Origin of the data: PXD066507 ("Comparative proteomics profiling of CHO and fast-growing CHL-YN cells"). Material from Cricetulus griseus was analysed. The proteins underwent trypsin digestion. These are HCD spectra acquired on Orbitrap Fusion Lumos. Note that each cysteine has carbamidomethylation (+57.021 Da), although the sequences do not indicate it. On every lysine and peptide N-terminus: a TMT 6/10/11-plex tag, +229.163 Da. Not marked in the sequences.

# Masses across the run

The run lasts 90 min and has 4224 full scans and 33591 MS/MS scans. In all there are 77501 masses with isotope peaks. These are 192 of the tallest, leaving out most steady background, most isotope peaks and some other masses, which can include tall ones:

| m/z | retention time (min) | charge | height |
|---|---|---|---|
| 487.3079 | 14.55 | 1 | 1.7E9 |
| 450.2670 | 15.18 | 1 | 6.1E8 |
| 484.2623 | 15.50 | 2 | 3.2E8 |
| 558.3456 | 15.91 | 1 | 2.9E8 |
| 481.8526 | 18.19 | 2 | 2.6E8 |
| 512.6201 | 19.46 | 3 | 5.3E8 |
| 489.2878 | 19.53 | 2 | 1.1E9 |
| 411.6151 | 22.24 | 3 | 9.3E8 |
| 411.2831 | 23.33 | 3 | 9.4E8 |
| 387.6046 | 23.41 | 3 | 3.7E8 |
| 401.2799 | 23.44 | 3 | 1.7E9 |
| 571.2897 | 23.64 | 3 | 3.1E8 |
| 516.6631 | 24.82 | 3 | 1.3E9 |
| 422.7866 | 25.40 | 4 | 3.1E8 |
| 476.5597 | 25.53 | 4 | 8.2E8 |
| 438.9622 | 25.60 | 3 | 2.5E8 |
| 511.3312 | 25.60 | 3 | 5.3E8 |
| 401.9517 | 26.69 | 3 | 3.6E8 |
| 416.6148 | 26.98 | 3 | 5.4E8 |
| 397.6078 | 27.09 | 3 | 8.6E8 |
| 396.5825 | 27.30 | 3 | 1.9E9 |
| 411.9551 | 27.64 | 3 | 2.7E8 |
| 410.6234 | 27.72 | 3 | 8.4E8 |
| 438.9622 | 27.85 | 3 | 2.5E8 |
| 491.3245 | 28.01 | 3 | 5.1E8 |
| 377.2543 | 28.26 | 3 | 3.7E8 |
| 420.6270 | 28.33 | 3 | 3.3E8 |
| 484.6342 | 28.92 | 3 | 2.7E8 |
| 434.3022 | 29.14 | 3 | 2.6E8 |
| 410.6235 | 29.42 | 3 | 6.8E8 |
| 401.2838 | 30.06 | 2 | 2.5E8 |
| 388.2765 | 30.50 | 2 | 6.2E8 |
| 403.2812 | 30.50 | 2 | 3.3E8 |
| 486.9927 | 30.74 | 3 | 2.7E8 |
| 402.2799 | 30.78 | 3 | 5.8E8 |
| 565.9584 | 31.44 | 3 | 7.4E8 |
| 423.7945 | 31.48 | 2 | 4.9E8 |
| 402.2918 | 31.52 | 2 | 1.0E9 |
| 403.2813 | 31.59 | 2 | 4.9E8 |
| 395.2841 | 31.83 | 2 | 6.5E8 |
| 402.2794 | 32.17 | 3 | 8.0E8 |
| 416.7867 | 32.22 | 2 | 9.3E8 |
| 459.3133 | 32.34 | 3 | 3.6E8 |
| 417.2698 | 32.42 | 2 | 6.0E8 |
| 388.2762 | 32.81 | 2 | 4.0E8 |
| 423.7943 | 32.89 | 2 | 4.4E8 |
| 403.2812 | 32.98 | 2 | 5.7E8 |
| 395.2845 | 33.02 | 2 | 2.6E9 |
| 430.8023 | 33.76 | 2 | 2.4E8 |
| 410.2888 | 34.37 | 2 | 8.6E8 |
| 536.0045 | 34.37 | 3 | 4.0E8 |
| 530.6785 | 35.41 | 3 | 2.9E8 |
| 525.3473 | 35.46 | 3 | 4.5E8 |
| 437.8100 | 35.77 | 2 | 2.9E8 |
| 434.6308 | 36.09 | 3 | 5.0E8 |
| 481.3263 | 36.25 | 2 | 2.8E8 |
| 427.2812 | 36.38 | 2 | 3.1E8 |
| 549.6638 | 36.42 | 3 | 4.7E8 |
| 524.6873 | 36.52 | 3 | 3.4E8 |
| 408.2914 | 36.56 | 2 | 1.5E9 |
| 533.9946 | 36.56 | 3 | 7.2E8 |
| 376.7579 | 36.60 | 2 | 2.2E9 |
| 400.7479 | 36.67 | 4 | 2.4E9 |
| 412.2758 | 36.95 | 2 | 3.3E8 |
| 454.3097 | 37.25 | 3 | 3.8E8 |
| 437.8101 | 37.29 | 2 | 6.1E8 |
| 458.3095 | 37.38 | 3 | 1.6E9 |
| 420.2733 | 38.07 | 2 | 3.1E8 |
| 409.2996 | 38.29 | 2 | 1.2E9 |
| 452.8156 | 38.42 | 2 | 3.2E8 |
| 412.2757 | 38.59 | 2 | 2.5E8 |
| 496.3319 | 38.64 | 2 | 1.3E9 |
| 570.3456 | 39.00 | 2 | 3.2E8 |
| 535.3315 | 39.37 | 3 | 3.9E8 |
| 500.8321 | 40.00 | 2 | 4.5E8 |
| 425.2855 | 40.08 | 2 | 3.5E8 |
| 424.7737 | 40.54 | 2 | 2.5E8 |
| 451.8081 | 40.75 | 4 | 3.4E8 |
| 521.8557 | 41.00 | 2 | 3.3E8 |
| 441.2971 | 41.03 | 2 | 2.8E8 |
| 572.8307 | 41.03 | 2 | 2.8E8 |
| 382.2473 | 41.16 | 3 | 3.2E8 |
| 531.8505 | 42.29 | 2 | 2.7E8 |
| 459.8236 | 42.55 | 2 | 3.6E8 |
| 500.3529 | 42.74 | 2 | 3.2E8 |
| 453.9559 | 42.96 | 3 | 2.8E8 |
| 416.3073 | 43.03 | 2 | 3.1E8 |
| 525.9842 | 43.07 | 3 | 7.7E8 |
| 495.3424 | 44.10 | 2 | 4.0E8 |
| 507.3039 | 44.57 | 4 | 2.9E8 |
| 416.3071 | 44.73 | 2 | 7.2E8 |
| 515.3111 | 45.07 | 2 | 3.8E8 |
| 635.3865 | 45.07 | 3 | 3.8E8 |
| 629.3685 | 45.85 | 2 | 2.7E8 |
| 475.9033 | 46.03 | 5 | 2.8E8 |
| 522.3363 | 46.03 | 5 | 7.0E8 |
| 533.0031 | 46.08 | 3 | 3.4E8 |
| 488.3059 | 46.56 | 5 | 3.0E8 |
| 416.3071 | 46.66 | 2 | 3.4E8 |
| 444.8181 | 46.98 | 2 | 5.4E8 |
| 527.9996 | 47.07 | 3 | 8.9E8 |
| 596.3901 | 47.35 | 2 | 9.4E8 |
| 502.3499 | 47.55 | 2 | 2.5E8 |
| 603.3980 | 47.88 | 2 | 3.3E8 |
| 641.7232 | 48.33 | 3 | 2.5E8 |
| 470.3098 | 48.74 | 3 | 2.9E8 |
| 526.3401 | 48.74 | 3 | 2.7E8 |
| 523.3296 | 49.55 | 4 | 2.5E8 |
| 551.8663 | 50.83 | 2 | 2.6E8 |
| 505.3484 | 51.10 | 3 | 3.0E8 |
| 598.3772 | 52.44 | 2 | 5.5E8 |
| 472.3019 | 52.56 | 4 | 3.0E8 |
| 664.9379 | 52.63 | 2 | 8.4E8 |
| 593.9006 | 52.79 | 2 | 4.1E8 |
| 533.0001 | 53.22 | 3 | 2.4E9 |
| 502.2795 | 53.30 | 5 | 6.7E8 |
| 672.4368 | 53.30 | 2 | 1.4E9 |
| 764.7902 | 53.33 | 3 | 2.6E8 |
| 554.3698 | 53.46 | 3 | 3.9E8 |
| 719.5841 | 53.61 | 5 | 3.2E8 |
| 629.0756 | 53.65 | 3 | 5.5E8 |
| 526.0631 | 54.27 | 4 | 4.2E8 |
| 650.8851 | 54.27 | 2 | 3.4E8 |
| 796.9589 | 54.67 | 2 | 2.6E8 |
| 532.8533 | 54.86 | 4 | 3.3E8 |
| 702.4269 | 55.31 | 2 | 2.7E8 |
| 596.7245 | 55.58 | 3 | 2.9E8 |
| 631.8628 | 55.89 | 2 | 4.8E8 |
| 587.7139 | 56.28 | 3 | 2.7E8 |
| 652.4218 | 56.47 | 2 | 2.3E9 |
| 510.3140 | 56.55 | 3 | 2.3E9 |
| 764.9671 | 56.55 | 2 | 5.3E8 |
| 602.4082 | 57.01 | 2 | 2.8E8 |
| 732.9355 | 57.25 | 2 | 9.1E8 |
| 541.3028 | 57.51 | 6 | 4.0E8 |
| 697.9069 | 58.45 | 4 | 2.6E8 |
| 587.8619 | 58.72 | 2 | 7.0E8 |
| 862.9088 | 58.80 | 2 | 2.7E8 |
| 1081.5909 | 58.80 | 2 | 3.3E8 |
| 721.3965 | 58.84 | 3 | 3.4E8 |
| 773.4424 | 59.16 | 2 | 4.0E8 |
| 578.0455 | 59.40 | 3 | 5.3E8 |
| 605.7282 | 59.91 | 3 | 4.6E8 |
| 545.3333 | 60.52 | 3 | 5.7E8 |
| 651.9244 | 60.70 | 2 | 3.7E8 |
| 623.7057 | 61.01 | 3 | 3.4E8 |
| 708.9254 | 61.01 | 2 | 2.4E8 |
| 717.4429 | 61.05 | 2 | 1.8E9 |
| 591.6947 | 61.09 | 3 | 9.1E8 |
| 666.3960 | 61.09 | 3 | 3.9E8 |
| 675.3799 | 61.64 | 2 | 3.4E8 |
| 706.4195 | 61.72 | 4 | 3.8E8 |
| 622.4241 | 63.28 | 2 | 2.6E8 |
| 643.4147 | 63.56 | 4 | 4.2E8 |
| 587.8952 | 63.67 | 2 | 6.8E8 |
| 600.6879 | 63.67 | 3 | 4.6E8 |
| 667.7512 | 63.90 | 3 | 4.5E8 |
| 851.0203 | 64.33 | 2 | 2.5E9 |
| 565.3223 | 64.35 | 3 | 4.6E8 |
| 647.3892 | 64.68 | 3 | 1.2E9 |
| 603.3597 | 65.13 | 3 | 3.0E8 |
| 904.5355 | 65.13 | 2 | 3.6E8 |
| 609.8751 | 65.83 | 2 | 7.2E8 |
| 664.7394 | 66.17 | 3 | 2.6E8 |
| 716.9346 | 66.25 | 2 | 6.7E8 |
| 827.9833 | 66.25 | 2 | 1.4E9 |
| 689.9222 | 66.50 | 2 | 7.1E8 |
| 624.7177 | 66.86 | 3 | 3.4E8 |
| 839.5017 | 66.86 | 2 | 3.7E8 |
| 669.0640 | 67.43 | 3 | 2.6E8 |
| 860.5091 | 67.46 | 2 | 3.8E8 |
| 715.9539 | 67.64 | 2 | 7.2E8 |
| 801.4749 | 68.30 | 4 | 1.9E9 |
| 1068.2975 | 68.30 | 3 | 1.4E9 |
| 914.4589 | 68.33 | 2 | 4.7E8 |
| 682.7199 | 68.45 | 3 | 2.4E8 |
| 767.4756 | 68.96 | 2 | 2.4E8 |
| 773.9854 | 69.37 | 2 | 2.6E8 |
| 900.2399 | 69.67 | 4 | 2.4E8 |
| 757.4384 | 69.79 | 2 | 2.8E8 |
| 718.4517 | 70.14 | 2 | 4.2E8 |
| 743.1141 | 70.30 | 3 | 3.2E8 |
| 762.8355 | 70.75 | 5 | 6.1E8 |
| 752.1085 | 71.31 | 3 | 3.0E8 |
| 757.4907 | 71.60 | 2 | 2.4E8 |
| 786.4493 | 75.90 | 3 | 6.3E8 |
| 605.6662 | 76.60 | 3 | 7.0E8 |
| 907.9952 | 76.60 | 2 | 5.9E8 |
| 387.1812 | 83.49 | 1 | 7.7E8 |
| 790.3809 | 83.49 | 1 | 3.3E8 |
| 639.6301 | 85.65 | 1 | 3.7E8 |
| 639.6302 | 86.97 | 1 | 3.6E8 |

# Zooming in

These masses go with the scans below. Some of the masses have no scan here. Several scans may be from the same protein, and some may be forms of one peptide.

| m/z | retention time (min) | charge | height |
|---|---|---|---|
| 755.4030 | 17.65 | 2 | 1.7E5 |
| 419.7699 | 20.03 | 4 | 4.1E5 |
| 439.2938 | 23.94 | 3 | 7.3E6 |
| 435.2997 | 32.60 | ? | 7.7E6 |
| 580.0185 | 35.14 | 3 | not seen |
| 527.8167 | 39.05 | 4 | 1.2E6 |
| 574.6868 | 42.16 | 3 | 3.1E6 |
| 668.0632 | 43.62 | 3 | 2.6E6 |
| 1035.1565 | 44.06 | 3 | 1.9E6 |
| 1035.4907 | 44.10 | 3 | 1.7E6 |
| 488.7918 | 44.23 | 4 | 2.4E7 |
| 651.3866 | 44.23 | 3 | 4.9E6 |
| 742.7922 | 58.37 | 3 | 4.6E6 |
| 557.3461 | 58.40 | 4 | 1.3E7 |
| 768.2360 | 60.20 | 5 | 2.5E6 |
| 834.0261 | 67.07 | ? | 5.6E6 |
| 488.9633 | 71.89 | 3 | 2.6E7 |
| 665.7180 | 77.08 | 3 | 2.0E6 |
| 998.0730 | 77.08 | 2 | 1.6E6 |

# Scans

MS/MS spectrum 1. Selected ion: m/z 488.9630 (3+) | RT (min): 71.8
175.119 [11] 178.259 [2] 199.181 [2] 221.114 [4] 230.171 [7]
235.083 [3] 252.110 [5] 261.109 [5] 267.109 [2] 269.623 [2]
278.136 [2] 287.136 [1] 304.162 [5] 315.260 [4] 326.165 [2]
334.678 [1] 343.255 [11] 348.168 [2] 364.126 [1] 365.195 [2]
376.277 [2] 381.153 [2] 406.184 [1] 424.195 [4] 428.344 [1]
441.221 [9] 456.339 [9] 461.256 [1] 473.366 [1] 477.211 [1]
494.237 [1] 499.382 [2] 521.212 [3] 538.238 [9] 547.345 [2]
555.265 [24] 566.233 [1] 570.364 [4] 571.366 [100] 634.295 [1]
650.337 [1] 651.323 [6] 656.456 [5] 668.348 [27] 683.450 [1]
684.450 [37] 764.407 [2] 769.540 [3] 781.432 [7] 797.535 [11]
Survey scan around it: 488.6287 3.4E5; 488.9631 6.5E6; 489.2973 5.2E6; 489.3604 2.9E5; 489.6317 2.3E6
Ranked matches:
1. LLDLLLNHER [0.99]
Protein: Glutathione S-transferase (A0A8C2QI34)
Interpreted peaks: 175.119 y1, 221.114 y3^2+, 230.171 whole tag, 252.110 int(NH), 267.109 int(HE), 269.623 y4-NH3^2+, 278.136 y4^2+, 287.136 y2-NH3, 304.162 y2, 315.260 a1, 326.165 y5-NH3^2+, 334.678 y5^2+, 343.255 b1, 365.195 int(LNH), 381.153 int(NHE), 424.195 y3-NH3, 428.344 a2, 441.221 y3, 456.339 b2, 494.237 int(LNHE), 538.238 y4-NH3, 555.265 y4, 571.366 b3, 650.337 y5-H2O, 651.323 y5-NH3, 656.456 a4, 668.348 y5, 684.450 b4, 764.407 y6-NH3, 769.540 a5, 781.432 y6, 797.535 b5

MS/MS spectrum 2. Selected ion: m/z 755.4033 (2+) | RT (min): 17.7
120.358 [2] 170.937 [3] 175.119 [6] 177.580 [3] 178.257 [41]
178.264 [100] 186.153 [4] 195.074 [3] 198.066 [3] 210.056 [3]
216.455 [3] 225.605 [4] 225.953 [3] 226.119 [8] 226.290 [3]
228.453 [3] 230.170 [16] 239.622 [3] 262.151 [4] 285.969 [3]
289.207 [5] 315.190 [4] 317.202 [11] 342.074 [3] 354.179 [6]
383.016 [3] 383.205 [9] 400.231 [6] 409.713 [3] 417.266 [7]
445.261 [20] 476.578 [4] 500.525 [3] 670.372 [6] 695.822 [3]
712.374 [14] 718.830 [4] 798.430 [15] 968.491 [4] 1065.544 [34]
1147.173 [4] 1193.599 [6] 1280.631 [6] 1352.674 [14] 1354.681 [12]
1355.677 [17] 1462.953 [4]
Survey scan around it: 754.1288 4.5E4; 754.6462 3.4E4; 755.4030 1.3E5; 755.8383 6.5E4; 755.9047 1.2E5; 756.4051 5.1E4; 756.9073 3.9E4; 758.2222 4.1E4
Ranked matches:
1. SQPQQPSQPQR [0.99]
Protein: BRCA2-interacting transcriptional repressor EMSY (Emsy, A0A9J7FM96)
Interpreted peaks: 175.119 y1, 230.170 whole tag, 289.207 a1, 317.202 b1, 354.179 int(QPQ), 383.205 y3-NH3, 400.231 y3, 417.266 a2, 445.261 b2, 670.372 b4, 712.374 y6, 798.430 b5, 968.491 y8, 1065.544 y9, 1193.599 y10

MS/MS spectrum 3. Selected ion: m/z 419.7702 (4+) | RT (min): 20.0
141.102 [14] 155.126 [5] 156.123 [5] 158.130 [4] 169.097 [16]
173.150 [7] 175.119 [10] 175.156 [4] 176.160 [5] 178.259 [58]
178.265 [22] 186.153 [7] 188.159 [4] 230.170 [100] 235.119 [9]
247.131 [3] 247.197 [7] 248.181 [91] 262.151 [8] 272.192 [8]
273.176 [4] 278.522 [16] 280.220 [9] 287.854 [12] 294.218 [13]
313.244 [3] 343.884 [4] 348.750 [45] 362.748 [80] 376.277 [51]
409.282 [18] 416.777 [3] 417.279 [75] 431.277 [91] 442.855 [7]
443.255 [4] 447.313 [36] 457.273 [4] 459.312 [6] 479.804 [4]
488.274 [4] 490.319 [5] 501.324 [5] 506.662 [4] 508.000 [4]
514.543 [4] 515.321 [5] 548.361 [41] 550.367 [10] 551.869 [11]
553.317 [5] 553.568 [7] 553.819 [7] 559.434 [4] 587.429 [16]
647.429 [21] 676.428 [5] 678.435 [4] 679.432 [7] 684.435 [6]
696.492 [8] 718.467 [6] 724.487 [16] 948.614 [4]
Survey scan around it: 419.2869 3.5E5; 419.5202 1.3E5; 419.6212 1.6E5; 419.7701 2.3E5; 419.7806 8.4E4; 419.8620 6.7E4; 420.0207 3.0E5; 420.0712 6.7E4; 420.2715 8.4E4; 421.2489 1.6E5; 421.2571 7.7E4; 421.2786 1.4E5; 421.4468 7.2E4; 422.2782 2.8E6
Ranked matches:
1. KHHPAVTAK [0.99]
Protein: Transcriptional-regulating factor 1 isoform X1 (Trerf1, A0A9J7F112)
Interpreted peaks: 230.170 whole tag, 287.854 b3^3+, 294.218 b1^2+, 343.884 b5^3+, 362.748 b2^2+, 376.277 y1, 431.277 b3^2+, 447.313 y2, 479.804 b4^2+, 515.321 b5^2+, 548.361 y3, 559.434 a1, 587.429 b1, 647.429 y4, 696.492 a2, 718.467 y5, 724.487 b2

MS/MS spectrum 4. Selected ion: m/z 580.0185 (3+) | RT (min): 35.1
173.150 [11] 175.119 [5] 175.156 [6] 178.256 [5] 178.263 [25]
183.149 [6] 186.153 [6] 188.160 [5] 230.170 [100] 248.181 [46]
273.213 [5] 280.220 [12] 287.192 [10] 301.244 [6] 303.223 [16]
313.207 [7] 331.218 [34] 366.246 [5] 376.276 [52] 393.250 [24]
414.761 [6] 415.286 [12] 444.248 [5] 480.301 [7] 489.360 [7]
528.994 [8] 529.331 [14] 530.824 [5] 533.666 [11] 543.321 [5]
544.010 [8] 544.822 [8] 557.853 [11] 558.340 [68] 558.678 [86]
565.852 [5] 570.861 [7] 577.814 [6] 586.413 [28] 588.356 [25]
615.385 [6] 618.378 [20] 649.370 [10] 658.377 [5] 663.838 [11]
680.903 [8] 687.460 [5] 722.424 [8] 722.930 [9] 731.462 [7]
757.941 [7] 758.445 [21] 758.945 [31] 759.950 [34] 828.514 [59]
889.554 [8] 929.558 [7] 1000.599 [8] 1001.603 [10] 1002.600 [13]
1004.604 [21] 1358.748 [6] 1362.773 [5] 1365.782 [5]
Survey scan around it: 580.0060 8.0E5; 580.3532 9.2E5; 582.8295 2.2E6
Ranked matches:
1. KM[Oxidation]DTTTPLK [0.90]
Protein: Negative elongation factor A isoform X2 (Nelfa, A0A3L7INL4)
Interpreted peaks: 230.170 whole tag, 376.276 y1, 489.360 y2, 586.413 y3, 687.460 y4, 889.554 y6, 1362.773 b8

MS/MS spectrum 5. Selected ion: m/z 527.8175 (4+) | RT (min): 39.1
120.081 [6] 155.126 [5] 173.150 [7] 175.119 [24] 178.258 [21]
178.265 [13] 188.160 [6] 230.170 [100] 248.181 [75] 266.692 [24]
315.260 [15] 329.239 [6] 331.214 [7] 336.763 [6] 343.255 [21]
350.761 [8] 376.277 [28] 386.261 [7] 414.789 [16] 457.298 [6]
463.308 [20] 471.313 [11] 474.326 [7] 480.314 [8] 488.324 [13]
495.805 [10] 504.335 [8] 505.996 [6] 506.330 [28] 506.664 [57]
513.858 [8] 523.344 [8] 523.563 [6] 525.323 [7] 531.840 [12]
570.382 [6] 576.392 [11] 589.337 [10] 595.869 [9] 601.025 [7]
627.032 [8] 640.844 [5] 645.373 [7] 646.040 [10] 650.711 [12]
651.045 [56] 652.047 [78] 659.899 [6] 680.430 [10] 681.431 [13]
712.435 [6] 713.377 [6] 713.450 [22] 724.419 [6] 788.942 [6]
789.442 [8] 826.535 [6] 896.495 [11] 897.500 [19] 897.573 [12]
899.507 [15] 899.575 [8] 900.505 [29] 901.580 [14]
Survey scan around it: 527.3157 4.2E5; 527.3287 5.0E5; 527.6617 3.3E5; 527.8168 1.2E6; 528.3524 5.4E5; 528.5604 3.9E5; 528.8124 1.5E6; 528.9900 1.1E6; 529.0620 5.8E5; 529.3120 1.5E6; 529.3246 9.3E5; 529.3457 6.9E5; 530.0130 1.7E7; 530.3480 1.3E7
Ranked matches:
1. IKQFSQQEEKR [0.99]
Protein: non-specific serine/threonine protein kinase (I79_007123, G3H9P3)
Interpreted peaks: 120.081 Imm-F, 175.119 y1, 230.170 whole tag, 266.692 y2^2+, 315.260 a1, 331.214 y3^2+, 343.255 b1, 350.761 b2^2+, 414.789 b3^2+, 488.324 b4^2+, 523.563 parent-NH3^4+, 531.840 b5^2+, 589.337 y10^3+, 595.869 b6^2+, 640.844 y8^2+, 659.899 b7^2+, 724.419 b8^2+, 788.942 b9^2+, 789.442 b9^2+ M+1, 900.505 y5-H2O

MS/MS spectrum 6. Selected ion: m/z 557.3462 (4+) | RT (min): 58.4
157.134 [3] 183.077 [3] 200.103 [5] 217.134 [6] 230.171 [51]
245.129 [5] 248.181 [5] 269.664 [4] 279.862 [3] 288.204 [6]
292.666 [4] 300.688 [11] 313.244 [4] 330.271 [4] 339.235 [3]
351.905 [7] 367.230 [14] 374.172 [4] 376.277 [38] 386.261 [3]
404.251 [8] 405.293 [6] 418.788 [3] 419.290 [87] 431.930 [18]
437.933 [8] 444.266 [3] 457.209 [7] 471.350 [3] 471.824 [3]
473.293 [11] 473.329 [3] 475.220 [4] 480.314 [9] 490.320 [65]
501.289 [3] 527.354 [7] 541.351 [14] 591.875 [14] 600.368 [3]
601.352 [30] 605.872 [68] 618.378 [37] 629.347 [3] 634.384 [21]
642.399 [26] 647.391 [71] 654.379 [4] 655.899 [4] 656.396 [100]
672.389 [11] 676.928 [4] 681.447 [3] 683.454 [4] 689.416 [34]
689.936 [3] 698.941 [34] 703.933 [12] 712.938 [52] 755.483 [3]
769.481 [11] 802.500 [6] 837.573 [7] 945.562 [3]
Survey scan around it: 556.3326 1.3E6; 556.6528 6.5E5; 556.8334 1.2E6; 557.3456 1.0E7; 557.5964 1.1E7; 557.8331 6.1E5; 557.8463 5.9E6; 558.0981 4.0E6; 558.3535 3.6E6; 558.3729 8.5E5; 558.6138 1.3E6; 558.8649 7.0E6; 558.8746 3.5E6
Ranked matches:
1. HLKPFETLLAQNK [0.99]
Protein: Glutathione S-transferase (A0A8C2QI34)
Interpreted peaks: 200.103 int(AQ), 217.134 int(PF-CO), 230.171 whole tag, 245.129 int(PF), 279.862 b3^3+, 339.235 a1, 367.230 b1, 374.172 int(PFE), 376.277 y1, 404.251 b6^3+, 419.290 b3^2+, 437.933 b7^3+, 471.350 int(LK), 473.293 y2-NH3, 475.220 int(PFET), 480.314 b2, 490.320 y2, 541.351 b5^2+, 600.368 y3-H2O, 601.352 y3-NH3, 605.872 b6^2+, 618.378 y3, 647.391 b7-H2O^2+, 656.396 b7^2+, 672.389 y4-NH3, 689.416 y4, 703.933 b8-H2O^2+, 712.938 b8^2+, 769.481 b9^2+, 802.500 y5, 837.573 b3

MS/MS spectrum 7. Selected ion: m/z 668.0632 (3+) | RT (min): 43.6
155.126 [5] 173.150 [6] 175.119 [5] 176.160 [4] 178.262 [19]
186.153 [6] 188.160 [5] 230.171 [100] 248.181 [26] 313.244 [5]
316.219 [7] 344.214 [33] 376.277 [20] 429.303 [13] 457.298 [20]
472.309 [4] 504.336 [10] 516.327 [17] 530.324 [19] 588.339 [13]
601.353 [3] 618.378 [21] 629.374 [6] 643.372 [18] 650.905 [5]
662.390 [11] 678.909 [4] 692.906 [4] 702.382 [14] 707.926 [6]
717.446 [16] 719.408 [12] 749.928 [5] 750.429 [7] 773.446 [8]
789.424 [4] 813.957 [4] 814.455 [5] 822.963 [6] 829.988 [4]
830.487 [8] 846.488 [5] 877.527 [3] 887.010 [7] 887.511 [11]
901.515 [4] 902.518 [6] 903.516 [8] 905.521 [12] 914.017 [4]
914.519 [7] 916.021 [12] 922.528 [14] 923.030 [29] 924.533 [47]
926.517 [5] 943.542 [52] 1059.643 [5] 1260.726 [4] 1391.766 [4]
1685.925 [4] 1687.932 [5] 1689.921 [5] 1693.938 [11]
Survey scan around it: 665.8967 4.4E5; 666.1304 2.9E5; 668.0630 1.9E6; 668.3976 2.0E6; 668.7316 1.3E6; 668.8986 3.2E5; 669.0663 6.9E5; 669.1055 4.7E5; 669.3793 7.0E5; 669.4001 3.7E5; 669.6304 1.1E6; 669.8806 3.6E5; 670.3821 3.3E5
Ranked matches:
1. NIMNKPEVNQK [0.99]
Protein: Kinesin-like protein KIF11 (LOC113839111, A0A9J7HDL4)
Interpreted peaks: 230.171 whole tag, 316.219 a1, 344.214 b1, 376.277 y1, 429.303 a2, 457.298 b2, 472.309 int(NK), 504.336 y2, 530.324 b5^2+, 588.339 b3, 601.353 y3-NH3, 618.378 y3, 643.372 b7^2+, 650.905 y7^2+, 662.390 parent-NH3^3+, 692.906 b8^2+, 702.382 b4, 707.926 y8^2+, 717.446 y4, 749.928 b9^2+, 750.429 b9^2+ M+1, 773.446 y9^2+, 813.957 b10^2+, 814.455 b10^2+ M+1, 829.988 y10^2+, 830.487 y10^2+ M+1, 846.488 y5, 926.517 y6-NH3, 943.542 y6, 1059.643 b5

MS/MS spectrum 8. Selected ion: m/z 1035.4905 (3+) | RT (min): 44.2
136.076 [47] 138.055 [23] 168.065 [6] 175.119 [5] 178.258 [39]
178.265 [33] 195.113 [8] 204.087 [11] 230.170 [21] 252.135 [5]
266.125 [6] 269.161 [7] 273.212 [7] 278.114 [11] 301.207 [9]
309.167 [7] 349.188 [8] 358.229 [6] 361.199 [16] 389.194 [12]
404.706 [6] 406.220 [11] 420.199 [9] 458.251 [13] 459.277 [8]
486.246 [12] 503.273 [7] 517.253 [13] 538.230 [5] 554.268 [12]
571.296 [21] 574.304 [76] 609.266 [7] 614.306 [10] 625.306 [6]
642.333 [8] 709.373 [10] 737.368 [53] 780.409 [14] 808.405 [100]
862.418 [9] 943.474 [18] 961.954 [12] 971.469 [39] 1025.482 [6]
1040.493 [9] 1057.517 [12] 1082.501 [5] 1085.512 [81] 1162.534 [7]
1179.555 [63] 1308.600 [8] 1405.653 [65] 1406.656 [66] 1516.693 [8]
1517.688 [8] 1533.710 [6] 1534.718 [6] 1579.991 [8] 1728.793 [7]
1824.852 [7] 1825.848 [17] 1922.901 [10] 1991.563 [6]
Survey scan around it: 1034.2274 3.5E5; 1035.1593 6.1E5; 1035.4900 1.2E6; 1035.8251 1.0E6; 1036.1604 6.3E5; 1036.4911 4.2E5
Ranked matches:
1. AGTDYAYNPPPGHQPEPGYGYAPNQGR as its M+1 isotope [0.98]
Protein: Lipoma-preferred partner isoform X4 (Lpp, A0A9J7GVX6)
Interpreted peaks: 136.076 Imm-Y, 175.119 y1, 195.113 int(PP), 230.170 whole tag, 252.135 int(PPG), 266.125 int(HQ), 273.212 a1, 278.114 int(YN), 301.207 b1, 349.188 int(PPPG), 358.229 b2, 389.194 int(PPGH), 420.199 int(PGHQ), 459.277 b3, 486.246 int(PPPGH), 517.253 int(PPGHQ), 538.230 int(PGYGY), 554.268 y5-NH3, 571.296 y5, 574.304 b4, 609.266 int(PGYGYA), 614.306 int(PPPGHQ), 625.306 y6-NH3, 642.333 y6, 709.373 a5, 737.368 b5, 780.409 a6, 808.405 b6, 862.418 y8, 943.474 a7, 971.469 b7, 1025.482 y9, 1057.517 a8, 1082.501 y10, 1085.512 b8, 1162.534 y11-NH3, 1179.555 y11, 1308.600 y12, 1405.653 y13, 1406.656 y13 M+1, 1516.693 y14-NH3, 1517.688 y14-NH3 M+1, 1533.710 y14, 1534.718 y14 M+1, 1824.852 y17, 1825.848 y17 M+1

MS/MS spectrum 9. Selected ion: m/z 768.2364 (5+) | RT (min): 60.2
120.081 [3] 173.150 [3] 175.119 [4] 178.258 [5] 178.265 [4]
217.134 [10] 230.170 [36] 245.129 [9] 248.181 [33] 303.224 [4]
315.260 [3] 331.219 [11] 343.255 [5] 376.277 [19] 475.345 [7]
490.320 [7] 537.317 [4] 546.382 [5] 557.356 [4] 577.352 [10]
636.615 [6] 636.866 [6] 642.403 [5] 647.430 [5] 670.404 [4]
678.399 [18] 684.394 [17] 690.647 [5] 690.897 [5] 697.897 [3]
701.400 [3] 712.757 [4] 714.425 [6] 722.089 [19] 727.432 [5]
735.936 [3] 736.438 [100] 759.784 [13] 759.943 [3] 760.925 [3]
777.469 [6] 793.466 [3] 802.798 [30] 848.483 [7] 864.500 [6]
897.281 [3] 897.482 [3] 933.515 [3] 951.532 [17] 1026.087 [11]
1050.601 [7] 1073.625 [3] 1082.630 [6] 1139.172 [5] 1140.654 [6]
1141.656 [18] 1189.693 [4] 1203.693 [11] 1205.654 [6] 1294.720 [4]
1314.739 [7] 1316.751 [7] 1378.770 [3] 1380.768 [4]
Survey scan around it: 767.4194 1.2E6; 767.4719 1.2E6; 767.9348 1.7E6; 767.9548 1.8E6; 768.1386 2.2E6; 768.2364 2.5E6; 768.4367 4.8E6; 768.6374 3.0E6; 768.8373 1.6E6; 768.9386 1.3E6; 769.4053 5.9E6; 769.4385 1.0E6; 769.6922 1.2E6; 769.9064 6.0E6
Ranked matches:
1. IALDKNPETRPSAAQLLEHPFVSSVTSNK [0.99]
Protein: non-specific serine/threonine protein kinase (I79_007123, G3H9P3)
Interpreted peaks: 120.081 Imm-F, 217.134 int(PF-CO), 230.170 whole tag, 245.129 int(PF), 315.260 a1, 343.255 b1, 376.277 y1, 490.320 y2, 557.356 b6^2+, 577.352 y3, 642.403 b4, 670.404 b8^2+, 678.399 y4, 684.394 b15^3+, 722.089 b16^3+, 759.784 b17^3+, 777.469 y5, 802.798 b18^3+, 848.483 b19^3+, 864.500 y6, 933.515 y7-H2O, 951.532 y7, 1026.087 b15^2+, 1050.601 y8, 1073.625 b16-H2O^2+, 1082.630 b16^2+, 1139.172 b17^2+, 1203.693 b18^2+, 1294.720 y10

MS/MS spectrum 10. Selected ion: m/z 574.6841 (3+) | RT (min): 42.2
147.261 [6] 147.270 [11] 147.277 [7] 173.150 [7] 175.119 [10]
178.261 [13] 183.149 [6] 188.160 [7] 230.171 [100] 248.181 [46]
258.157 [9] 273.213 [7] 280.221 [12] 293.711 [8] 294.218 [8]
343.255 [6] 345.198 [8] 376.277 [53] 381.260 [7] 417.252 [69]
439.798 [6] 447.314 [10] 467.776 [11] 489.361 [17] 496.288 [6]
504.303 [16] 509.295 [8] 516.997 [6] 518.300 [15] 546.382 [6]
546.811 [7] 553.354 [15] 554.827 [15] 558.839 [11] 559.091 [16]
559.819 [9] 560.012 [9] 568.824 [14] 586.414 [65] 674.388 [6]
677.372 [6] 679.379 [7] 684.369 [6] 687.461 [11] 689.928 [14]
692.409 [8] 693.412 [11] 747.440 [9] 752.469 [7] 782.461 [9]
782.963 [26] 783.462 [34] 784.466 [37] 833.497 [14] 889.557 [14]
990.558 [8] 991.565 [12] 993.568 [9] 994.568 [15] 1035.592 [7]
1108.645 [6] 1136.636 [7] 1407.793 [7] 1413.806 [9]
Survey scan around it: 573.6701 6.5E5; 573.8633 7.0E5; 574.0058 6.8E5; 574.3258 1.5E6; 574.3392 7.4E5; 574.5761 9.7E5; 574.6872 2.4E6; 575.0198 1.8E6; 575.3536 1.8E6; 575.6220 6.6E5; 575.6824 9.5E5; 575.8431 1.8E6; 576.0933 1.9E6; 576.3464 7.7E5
Compared with scan 4, the neutral mass is about 16.00 Da lighter. The peaks in common include that scan's y1, y2, y3, y4 and y6.
Ranked matches:
1. KMDTTTPLK [0.90]
Protein: Negative elongation factor A isoform X2 (Nelfa, A0A3L7INL4)
Interpreted peaks: 230.171 whole tag, 293.711 y3^2+, 294.218 b1^2+, 376.277 y1, 417.252 b3^2+, 467.776 b4^2+, 489.361 y2, 509.295 b5-H2O^2+, 518.300 b5^2+, 559.819 b6-H2O^2+, 568.824 b6^2+, 586.414 y3, 687.461 y4, 833.497 b3, 889.557 y6, 1035.592 b5, 1108.645 a6, 1136.636 b6

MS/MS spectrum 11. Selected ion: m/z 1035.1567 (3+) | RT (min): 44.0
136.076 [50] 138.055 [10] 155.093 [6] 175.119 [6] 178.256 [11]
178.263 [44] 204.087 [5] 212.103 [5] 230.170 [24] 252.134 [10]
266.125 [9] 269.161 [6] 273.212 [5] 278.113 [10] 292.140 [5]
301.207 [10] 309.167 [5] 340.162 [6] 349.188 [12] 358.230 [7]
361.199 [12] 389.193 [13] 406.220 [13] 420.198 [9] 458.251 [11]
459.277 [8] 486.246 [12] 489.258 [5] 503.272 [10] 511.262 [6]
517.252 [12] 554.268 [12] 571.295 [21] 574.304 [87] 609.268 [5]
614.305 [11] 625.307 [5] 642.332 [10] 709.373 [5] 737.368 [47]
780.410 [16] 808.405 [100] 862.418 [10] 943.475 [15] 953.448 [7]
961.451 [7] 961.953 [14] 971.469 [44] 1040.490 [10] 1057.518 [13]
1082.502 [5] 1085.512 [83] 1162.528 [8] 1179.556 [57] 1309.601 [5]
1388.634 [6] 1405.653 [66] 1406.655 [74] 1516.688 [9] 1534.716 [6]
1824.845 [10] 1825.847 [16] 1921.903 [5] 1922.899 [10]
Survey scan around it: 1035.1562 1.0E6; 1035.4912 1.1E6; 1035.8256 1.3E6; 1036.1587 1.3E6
Ranked matches:
1. AGTDYAYNPPPGHQPEPGYGYAPNQGR [0.99]
Protein: Lipoma-preferred partner isoform X4 (Lpp, A0A9J7GVX6)
Interpreted peaks: 136.076 Imm-Y, 175.119 y1, 212.103 int(NP), 230.170 whole tag, 252.134 int(PPG), 266.125 int(HQ), 273.212 a1, 278.113 int(YN), 292.140 int(PGH), 301.207 b1, 340.162 int(PNQ), 349.188 int(PPPG), 358.230 b2, 389.193 int(PPGH), 420.198 int(PGHQ), 459.277 b3, 486.246 int(PPPGH), 517.252 int(PPGHQ), 554.268 y5-NH3, 571.295 y5, 574.304 b4, 609.268 int(PGYGYA), 614.305 int(PPPGHQ), 625.307 y6-NH3, 642.332 y6, 709.373 a5, 737.368 b5, 780.410 a6, 808.405 b6, 862.418 y8, 943.475 a7, 961.451 y18^2+, 961.953 y18^2+ M+1, 971.469 b7, 1057.518 a8, 1082.502 y10, 1085.512 b8, 1162.528 y11-NH3, 1179.556 y11, 1388.634 y13-NH3, 1405.653 y13, 1406.655 y13 M+1, 1516.688 y14-NH3, 1824.845 y17, 1825.847 y17 M+1, 1921.903 y18, 1922.899 y18 M+1

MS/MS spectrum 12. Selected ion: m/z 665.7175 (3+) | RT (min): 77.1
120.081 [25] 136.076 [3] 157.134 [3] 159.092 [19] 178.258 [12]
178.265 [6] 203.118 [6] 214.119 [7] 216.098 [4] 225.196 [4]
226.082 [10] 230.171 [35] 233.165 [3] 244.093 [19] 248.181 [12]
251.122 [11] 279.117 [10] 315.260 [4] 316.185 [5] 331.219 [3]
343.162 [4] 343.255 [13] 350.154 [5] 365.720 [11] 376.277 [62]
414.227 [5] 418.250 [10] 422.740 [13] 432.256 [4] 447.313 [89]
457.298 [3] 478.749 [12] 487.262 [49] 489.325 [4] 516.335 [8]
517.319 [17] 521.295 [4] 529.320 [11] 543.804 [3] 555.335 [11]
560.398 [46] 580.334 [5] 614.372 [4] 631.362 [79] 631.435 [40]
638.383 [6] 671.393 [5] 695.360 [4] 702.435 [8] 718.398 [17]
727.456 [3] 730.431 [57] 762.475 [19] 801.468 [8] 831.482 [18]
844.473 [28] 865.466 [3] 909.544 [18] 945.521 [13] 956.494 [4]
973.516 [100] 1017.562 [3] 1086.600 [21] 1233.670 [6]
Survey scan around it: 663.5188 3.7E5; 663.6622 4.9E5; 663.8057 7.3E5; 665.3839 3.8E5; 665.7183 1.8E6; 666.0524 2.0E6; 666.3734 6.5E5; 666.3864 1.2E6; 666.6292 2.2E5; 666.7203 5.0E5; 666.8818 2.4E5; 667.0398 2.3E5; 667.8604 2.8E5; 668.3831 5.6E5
Ranked matches:
1. TSVNVNEIFMAIAK [0.99]
Protein: small monomeric GTPase (Rab5a, G3H8L7)
Interpreted peaks: 120.081 Imm-F, 214.119 int(VN), 216.098 int(NE-CO), 226.082 int(NE-H2O), 230.171 whole tag, 244.093 int(NE), 251.122 int(FM-CO), 279.117 int(FM), 331.219 b1, 343.162 int(VNE), 350.154 int(FMA), 376.277 y1, 418.250 b2, 447.313 y2, 489.325 a3, 517.319 b3, 560.398 y3, 631.362 b4, 631.435 y4, 702.435 a5, 730.431 b5, 762.475 y5, 844.473 b6, 909.544 y6, 945.521 a7, 956.494 b7-NH3, 973.516 b7, 1086.600 b8, 1233.670 b9

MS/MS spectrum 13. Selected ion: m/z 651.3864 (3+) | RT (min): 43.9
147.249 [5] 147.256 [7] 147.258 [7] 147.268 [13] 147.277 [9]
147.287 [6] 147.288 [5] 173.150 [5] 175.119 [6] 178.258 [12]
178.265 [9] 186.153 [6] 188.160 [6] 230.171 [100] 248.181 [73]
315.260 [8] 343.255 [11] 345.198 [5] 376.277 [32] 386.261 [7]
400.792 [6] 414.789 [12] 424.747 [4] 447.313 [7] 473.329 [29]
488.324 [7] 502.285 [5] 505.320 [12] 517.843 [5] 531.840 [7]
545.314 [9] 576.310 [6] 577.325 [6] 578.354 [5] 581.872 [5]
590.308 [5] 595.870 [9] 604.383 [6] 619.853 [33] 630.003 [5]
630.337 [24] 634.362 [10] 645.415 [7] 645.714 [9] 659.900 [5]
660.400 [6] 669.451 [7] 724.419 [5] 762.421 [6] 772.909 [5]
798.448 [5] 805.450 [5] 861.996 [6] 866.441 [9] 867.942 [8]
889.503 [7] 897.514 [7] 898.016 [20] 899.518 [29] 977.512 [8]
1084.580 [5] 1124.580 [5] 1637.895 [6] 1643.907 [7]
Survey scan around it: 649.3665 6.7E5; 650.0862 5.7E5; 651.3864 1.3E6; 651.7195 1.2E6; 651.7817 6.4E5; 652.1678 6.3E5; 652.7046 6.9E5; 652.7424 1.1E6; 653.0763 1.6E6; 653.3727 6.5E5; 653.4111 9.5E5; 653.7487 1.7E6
Relative to scan 5, this peptide measures about 156.10 Da lighter. Shared peaks include that scan's b1, b3^2+, b4^2+, b5^2+, b6^2+, b7^2+ and b8^2+.
Ranked matches:
1. IKQFSQQEEK [0.99]
Protein: non-specific serine/threonine protein kinase (I79_007123, G3H9P3)
Interpreted peaks: 230.171 whole tag, 315.260 a1, 343.255 b1, 376.277 y1, 414.789 b3^2+, 488.324 b4^2+, 505.320 y2, 531.840 b5^2+, 595.870 b6^2+, 634.362 y3, 645.714 parent-NH3^3+, 659.900 b7^2+, 660.400 b7^2+ M+1, 724.419 b8^2+, 762.421 y4, 805.450 y9^2+, 977.512 y6, 1124.580 y7

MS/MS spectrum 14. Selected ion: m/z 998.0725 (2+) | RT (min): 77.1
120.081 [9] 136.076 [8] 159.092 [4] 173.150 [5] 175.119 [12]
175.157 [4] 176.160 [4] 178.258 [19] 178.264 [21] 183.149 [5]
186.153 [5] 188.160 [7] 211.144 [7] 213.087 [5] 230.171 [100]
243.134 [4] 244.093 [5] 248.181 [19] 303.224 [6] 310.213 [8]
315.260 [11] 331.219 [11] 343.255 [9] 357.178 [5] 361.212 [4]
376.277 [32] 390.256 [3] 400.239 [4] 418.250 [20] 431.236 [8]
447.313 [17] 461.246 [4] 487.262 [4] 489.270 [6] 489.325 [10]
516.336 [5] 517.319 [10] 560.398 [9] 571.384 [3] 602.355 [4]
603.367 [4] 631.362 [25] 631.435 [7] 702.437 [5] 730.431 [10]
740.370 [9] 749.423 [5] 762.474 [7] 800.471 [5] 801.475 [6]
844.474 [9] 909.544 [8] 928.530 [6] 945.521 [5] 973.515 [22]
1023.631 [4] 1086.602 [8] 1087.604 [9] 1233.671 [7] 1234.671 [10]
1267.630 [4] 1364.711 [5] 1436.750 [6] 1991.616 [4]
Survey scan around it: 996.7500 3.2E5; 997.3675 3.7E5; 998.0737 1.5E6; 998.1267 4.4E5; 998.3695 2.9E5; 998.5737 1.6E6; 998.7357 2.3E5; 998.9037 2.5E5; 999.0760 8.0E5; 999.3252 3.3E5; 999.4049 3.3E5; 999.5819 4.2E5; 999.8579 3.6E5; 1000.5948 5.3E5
Same neutral mass as scan 12, in a different charge state and at about the same time. Shared peaks include that scan's b8, b9, y1, y2, y3, y4, y5 and y6.
Ranked matches:
1. TSVNVNEIFMAIAK [0.99]
Protein: small monomeric GTPase (Rab5a, G3H8L7)
Interpreted peaks: 120.081 Imm-F, 230.171 whole tag, 303.224 a1, 331.219 b1, 357.178 int(NEI), 376.277 y1, 390.256 a2, 400.239 b2-H2O, 418.250 b2, 447.313 y2, 489.325 a3, 517.319 b3, 560.398 y3, 603.367 a4, 631.362 b4, 631.435 y4, 702.437 a5, 730.431 b5, 762.474 y5, 844.474 b6, 909.544 y6, 945.521 a7, 973.515 b7, 1086.602 b8, 1087.604 b8 M+1, 1233.671 b9, 1234.671 b9 M+1, 1364.711 b10

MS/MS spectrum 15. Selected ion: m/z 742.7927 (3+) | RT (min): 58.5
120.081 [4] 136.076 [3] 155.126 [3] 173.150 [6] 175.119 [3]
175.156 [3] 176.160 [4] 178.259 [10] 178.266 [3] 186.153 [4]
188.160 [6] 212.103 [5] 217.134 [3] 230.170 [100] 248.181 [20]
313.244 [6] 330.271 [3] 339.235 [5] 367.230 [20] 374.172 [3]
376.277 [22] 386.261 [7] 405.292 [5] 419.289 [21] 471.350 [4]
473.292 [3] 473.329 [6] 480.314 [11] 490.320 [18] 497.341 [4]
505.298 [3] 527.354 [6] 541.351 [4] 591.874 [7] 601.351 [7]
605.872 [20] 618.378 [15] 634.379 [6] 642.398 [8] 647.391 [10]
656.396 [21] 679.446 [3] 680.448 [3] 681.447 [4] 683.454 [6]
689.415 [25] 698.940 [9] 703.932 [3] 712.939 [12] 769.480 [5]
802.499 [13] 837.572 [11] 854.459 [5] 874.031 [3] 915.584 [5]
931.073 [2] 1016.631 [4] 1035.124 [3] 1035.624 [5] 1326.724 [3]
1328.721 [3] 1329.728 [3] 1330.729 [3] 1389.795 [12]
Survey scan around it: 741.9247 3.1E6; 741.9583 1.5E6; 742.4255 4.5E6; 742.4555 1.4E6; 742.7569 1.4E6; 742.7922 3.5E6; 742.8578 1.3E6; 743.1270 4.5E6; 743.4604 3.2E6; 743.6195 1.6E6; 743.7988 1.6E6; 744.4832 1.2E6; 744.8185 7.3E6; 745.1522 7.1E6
Same neutral mass as scan 6, at another charge and at about the same time. Recurring here: that scan's b7^2+, b8^2+, b9^2+, y1, y2, y3, y4 and y5.
Ranked matches:
1. HLKPFETLLAQNK [0.99]
Protein: Glutathione S-transferase (A0A8C2QI34)
Interpreted peaks: 120.081 Imm-F, 230.170 whole tag, 339.235 a1, 367.230 b1, 374.172 int(PFE), 376.277 y1, 419.289 b3^2+, 471.350 int(LK), 473.292 y2-NH3, 480.314 b2, 490.320 y2, 541.351 b5^2+, 601.351 y3-NH3, 605.872 b6^2+, 618.378 y3, 647.391 b7-H2O^2+, 656.396 b7^2+, 689.415 y4, 703.932 b8-H2O^2+, 712.939 b8^2+, 769.480 b9^2+, 802.499 y5, 837.572 b3, 874.031 y11^2+, 915.584 y6, 1016.631 y7, 1389.795 y10

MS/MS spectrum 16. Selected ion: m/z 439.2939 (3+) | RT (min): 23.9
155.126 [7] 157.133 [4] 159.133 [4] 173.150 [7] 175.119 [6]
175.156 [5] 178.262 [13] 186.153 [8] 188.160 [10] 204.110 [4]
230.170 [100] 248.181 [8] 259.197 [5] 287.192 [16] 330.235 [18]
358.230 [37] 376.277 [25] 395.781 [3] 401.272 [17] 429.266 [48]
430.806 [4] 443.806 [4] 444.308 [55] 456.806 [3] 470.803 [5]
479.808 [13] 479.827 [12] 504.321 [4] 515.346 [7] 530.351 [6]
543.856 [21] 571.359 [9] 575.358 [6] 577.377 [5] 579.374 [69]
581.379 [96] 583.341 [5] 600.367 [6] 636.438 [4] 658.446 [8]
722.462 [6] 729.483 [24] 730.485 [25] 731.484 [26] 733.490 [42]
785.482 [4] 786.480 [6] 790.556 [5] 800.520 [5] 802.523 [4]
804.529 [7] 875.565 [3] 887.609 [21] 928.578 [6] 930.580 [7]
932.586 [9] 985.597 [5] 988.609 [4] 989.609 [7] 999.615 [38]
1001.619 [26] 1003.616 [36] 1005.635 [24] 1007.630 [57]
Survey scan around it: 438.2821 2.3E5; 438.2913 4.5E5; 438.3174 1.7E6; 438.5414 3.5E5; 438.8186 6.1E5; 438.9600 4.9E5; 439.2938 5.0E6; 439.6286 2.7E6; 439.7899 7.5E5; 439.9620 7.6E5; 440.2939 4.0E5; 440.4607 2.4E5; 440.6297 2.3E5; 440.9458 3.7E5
Ranked matches:
1. GAAPGKK [0.99]
Protein: Mortality factor 4 like 1 (LOC118239857, A0A8C2NAS2)
Interpreted peaks: 230.170 whole tag, 259.197 a1, 287.192 b1, 330.235 a2, 358.230 b2, 376.277 y1, 395.781 y3^2+, 401.272 a3, 429.266 b3, 444.308 y4^2+, 470.803 b6^2+, 479.827 y5^2+, 515.346 y6^2+, 583.341 b5, 790.556 y3, 887.609 y4

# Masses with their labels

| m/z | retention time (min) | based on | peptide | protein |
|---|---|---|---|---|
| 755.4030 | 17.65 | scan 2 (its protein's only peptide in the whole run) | SQPQQPSQPQR | Emsy (rests on one peptide) |
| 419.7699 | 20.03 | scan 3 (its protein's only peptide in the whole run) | KHHPAVTAK | Trerf1 (rests on one peptide) |
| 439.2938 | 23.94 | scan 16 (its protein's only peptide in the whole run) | GAAPGKK | Mortality factor 4 like 1 (A0A8C2NAS2) (rests on one peptide) |
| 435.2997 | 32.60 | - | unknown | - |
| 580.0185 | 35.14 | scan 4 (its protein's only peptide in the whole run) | KM[Oxidation]DTTTPLK | Nelfa (rests on one peptide) |
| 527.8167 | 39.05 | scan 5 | IKQFSQQEEKR | non-specific serine/threonine protein kinase (G3H9P3) |
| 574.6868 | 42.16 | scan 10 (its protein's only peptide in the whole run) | KMDTTTPLK | Nelfa (rests on one peptide) |
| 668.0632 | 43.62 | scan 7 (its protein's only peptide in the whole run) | NIMNKPEVNQK | Kinesin-like protein KIF11 (A0A9J7HDL4) (rests on one peptide) |
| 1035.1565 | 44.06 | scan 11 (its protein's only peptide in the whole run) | AGTDYAYNPPPGHQPEPGYGYAPNQGR | Lpp (rests on one peptide) |
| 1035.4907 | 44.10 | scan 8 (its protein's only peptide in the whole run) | AGTDYAYNPPPGHQPEPGYGYAPNQGR as its M+1 isotope | Lpp (rests on one peptide) |
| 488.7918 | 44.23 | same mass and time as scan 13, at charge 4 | IKQFSQQEEK | non-specific serine/threonine protein kinase (G3H9P3) |
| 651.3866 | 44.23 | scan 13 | IKQFSQQEEK | non-specific serine/threonine protein kinase (G3H9P3) |
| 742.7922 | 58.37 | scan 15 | HLKPFETLLAQNK | Glutathione S-transferase (A0A8C2QI34) |
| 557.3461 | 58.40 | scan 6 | HLKPFETLLAQNK | Glutathione S-transferase (A0A8C2QI34) |
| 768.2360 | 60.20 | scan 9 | IALDKNPETRPSAAQLLEHPFVSSVTSNK | non-specific serine/threonine protein kinase (G3H9P3) |
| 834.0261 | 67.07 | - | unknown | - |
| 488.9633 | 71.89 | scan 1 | LLDLLLNHER | Glutathione S-transferase (A0A8C2QI34) |
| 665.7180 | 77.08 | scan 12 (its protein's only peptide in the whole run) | TSVNVNEIFMAIAK | Rab5a (rests on one peptide) |
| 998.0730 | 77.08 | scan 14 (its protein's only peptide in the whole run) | TSVNVNEIFMAIAK | Rab5a (rests on one peptide) |

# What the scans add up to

- Scans 1, 6 and 15: 2 peptides of Glutathione S-transferase (A0A8C2QI34). These scans cover residues 141-153 and 171-180 of its 225 residues.
- Scans 5, 9 and 13: 3 peptides of non-specific serine/threonine protein kinase (I79_007123, G3H9P3). These scans cover residues 273-301 and 758-768 of its 1359 residues.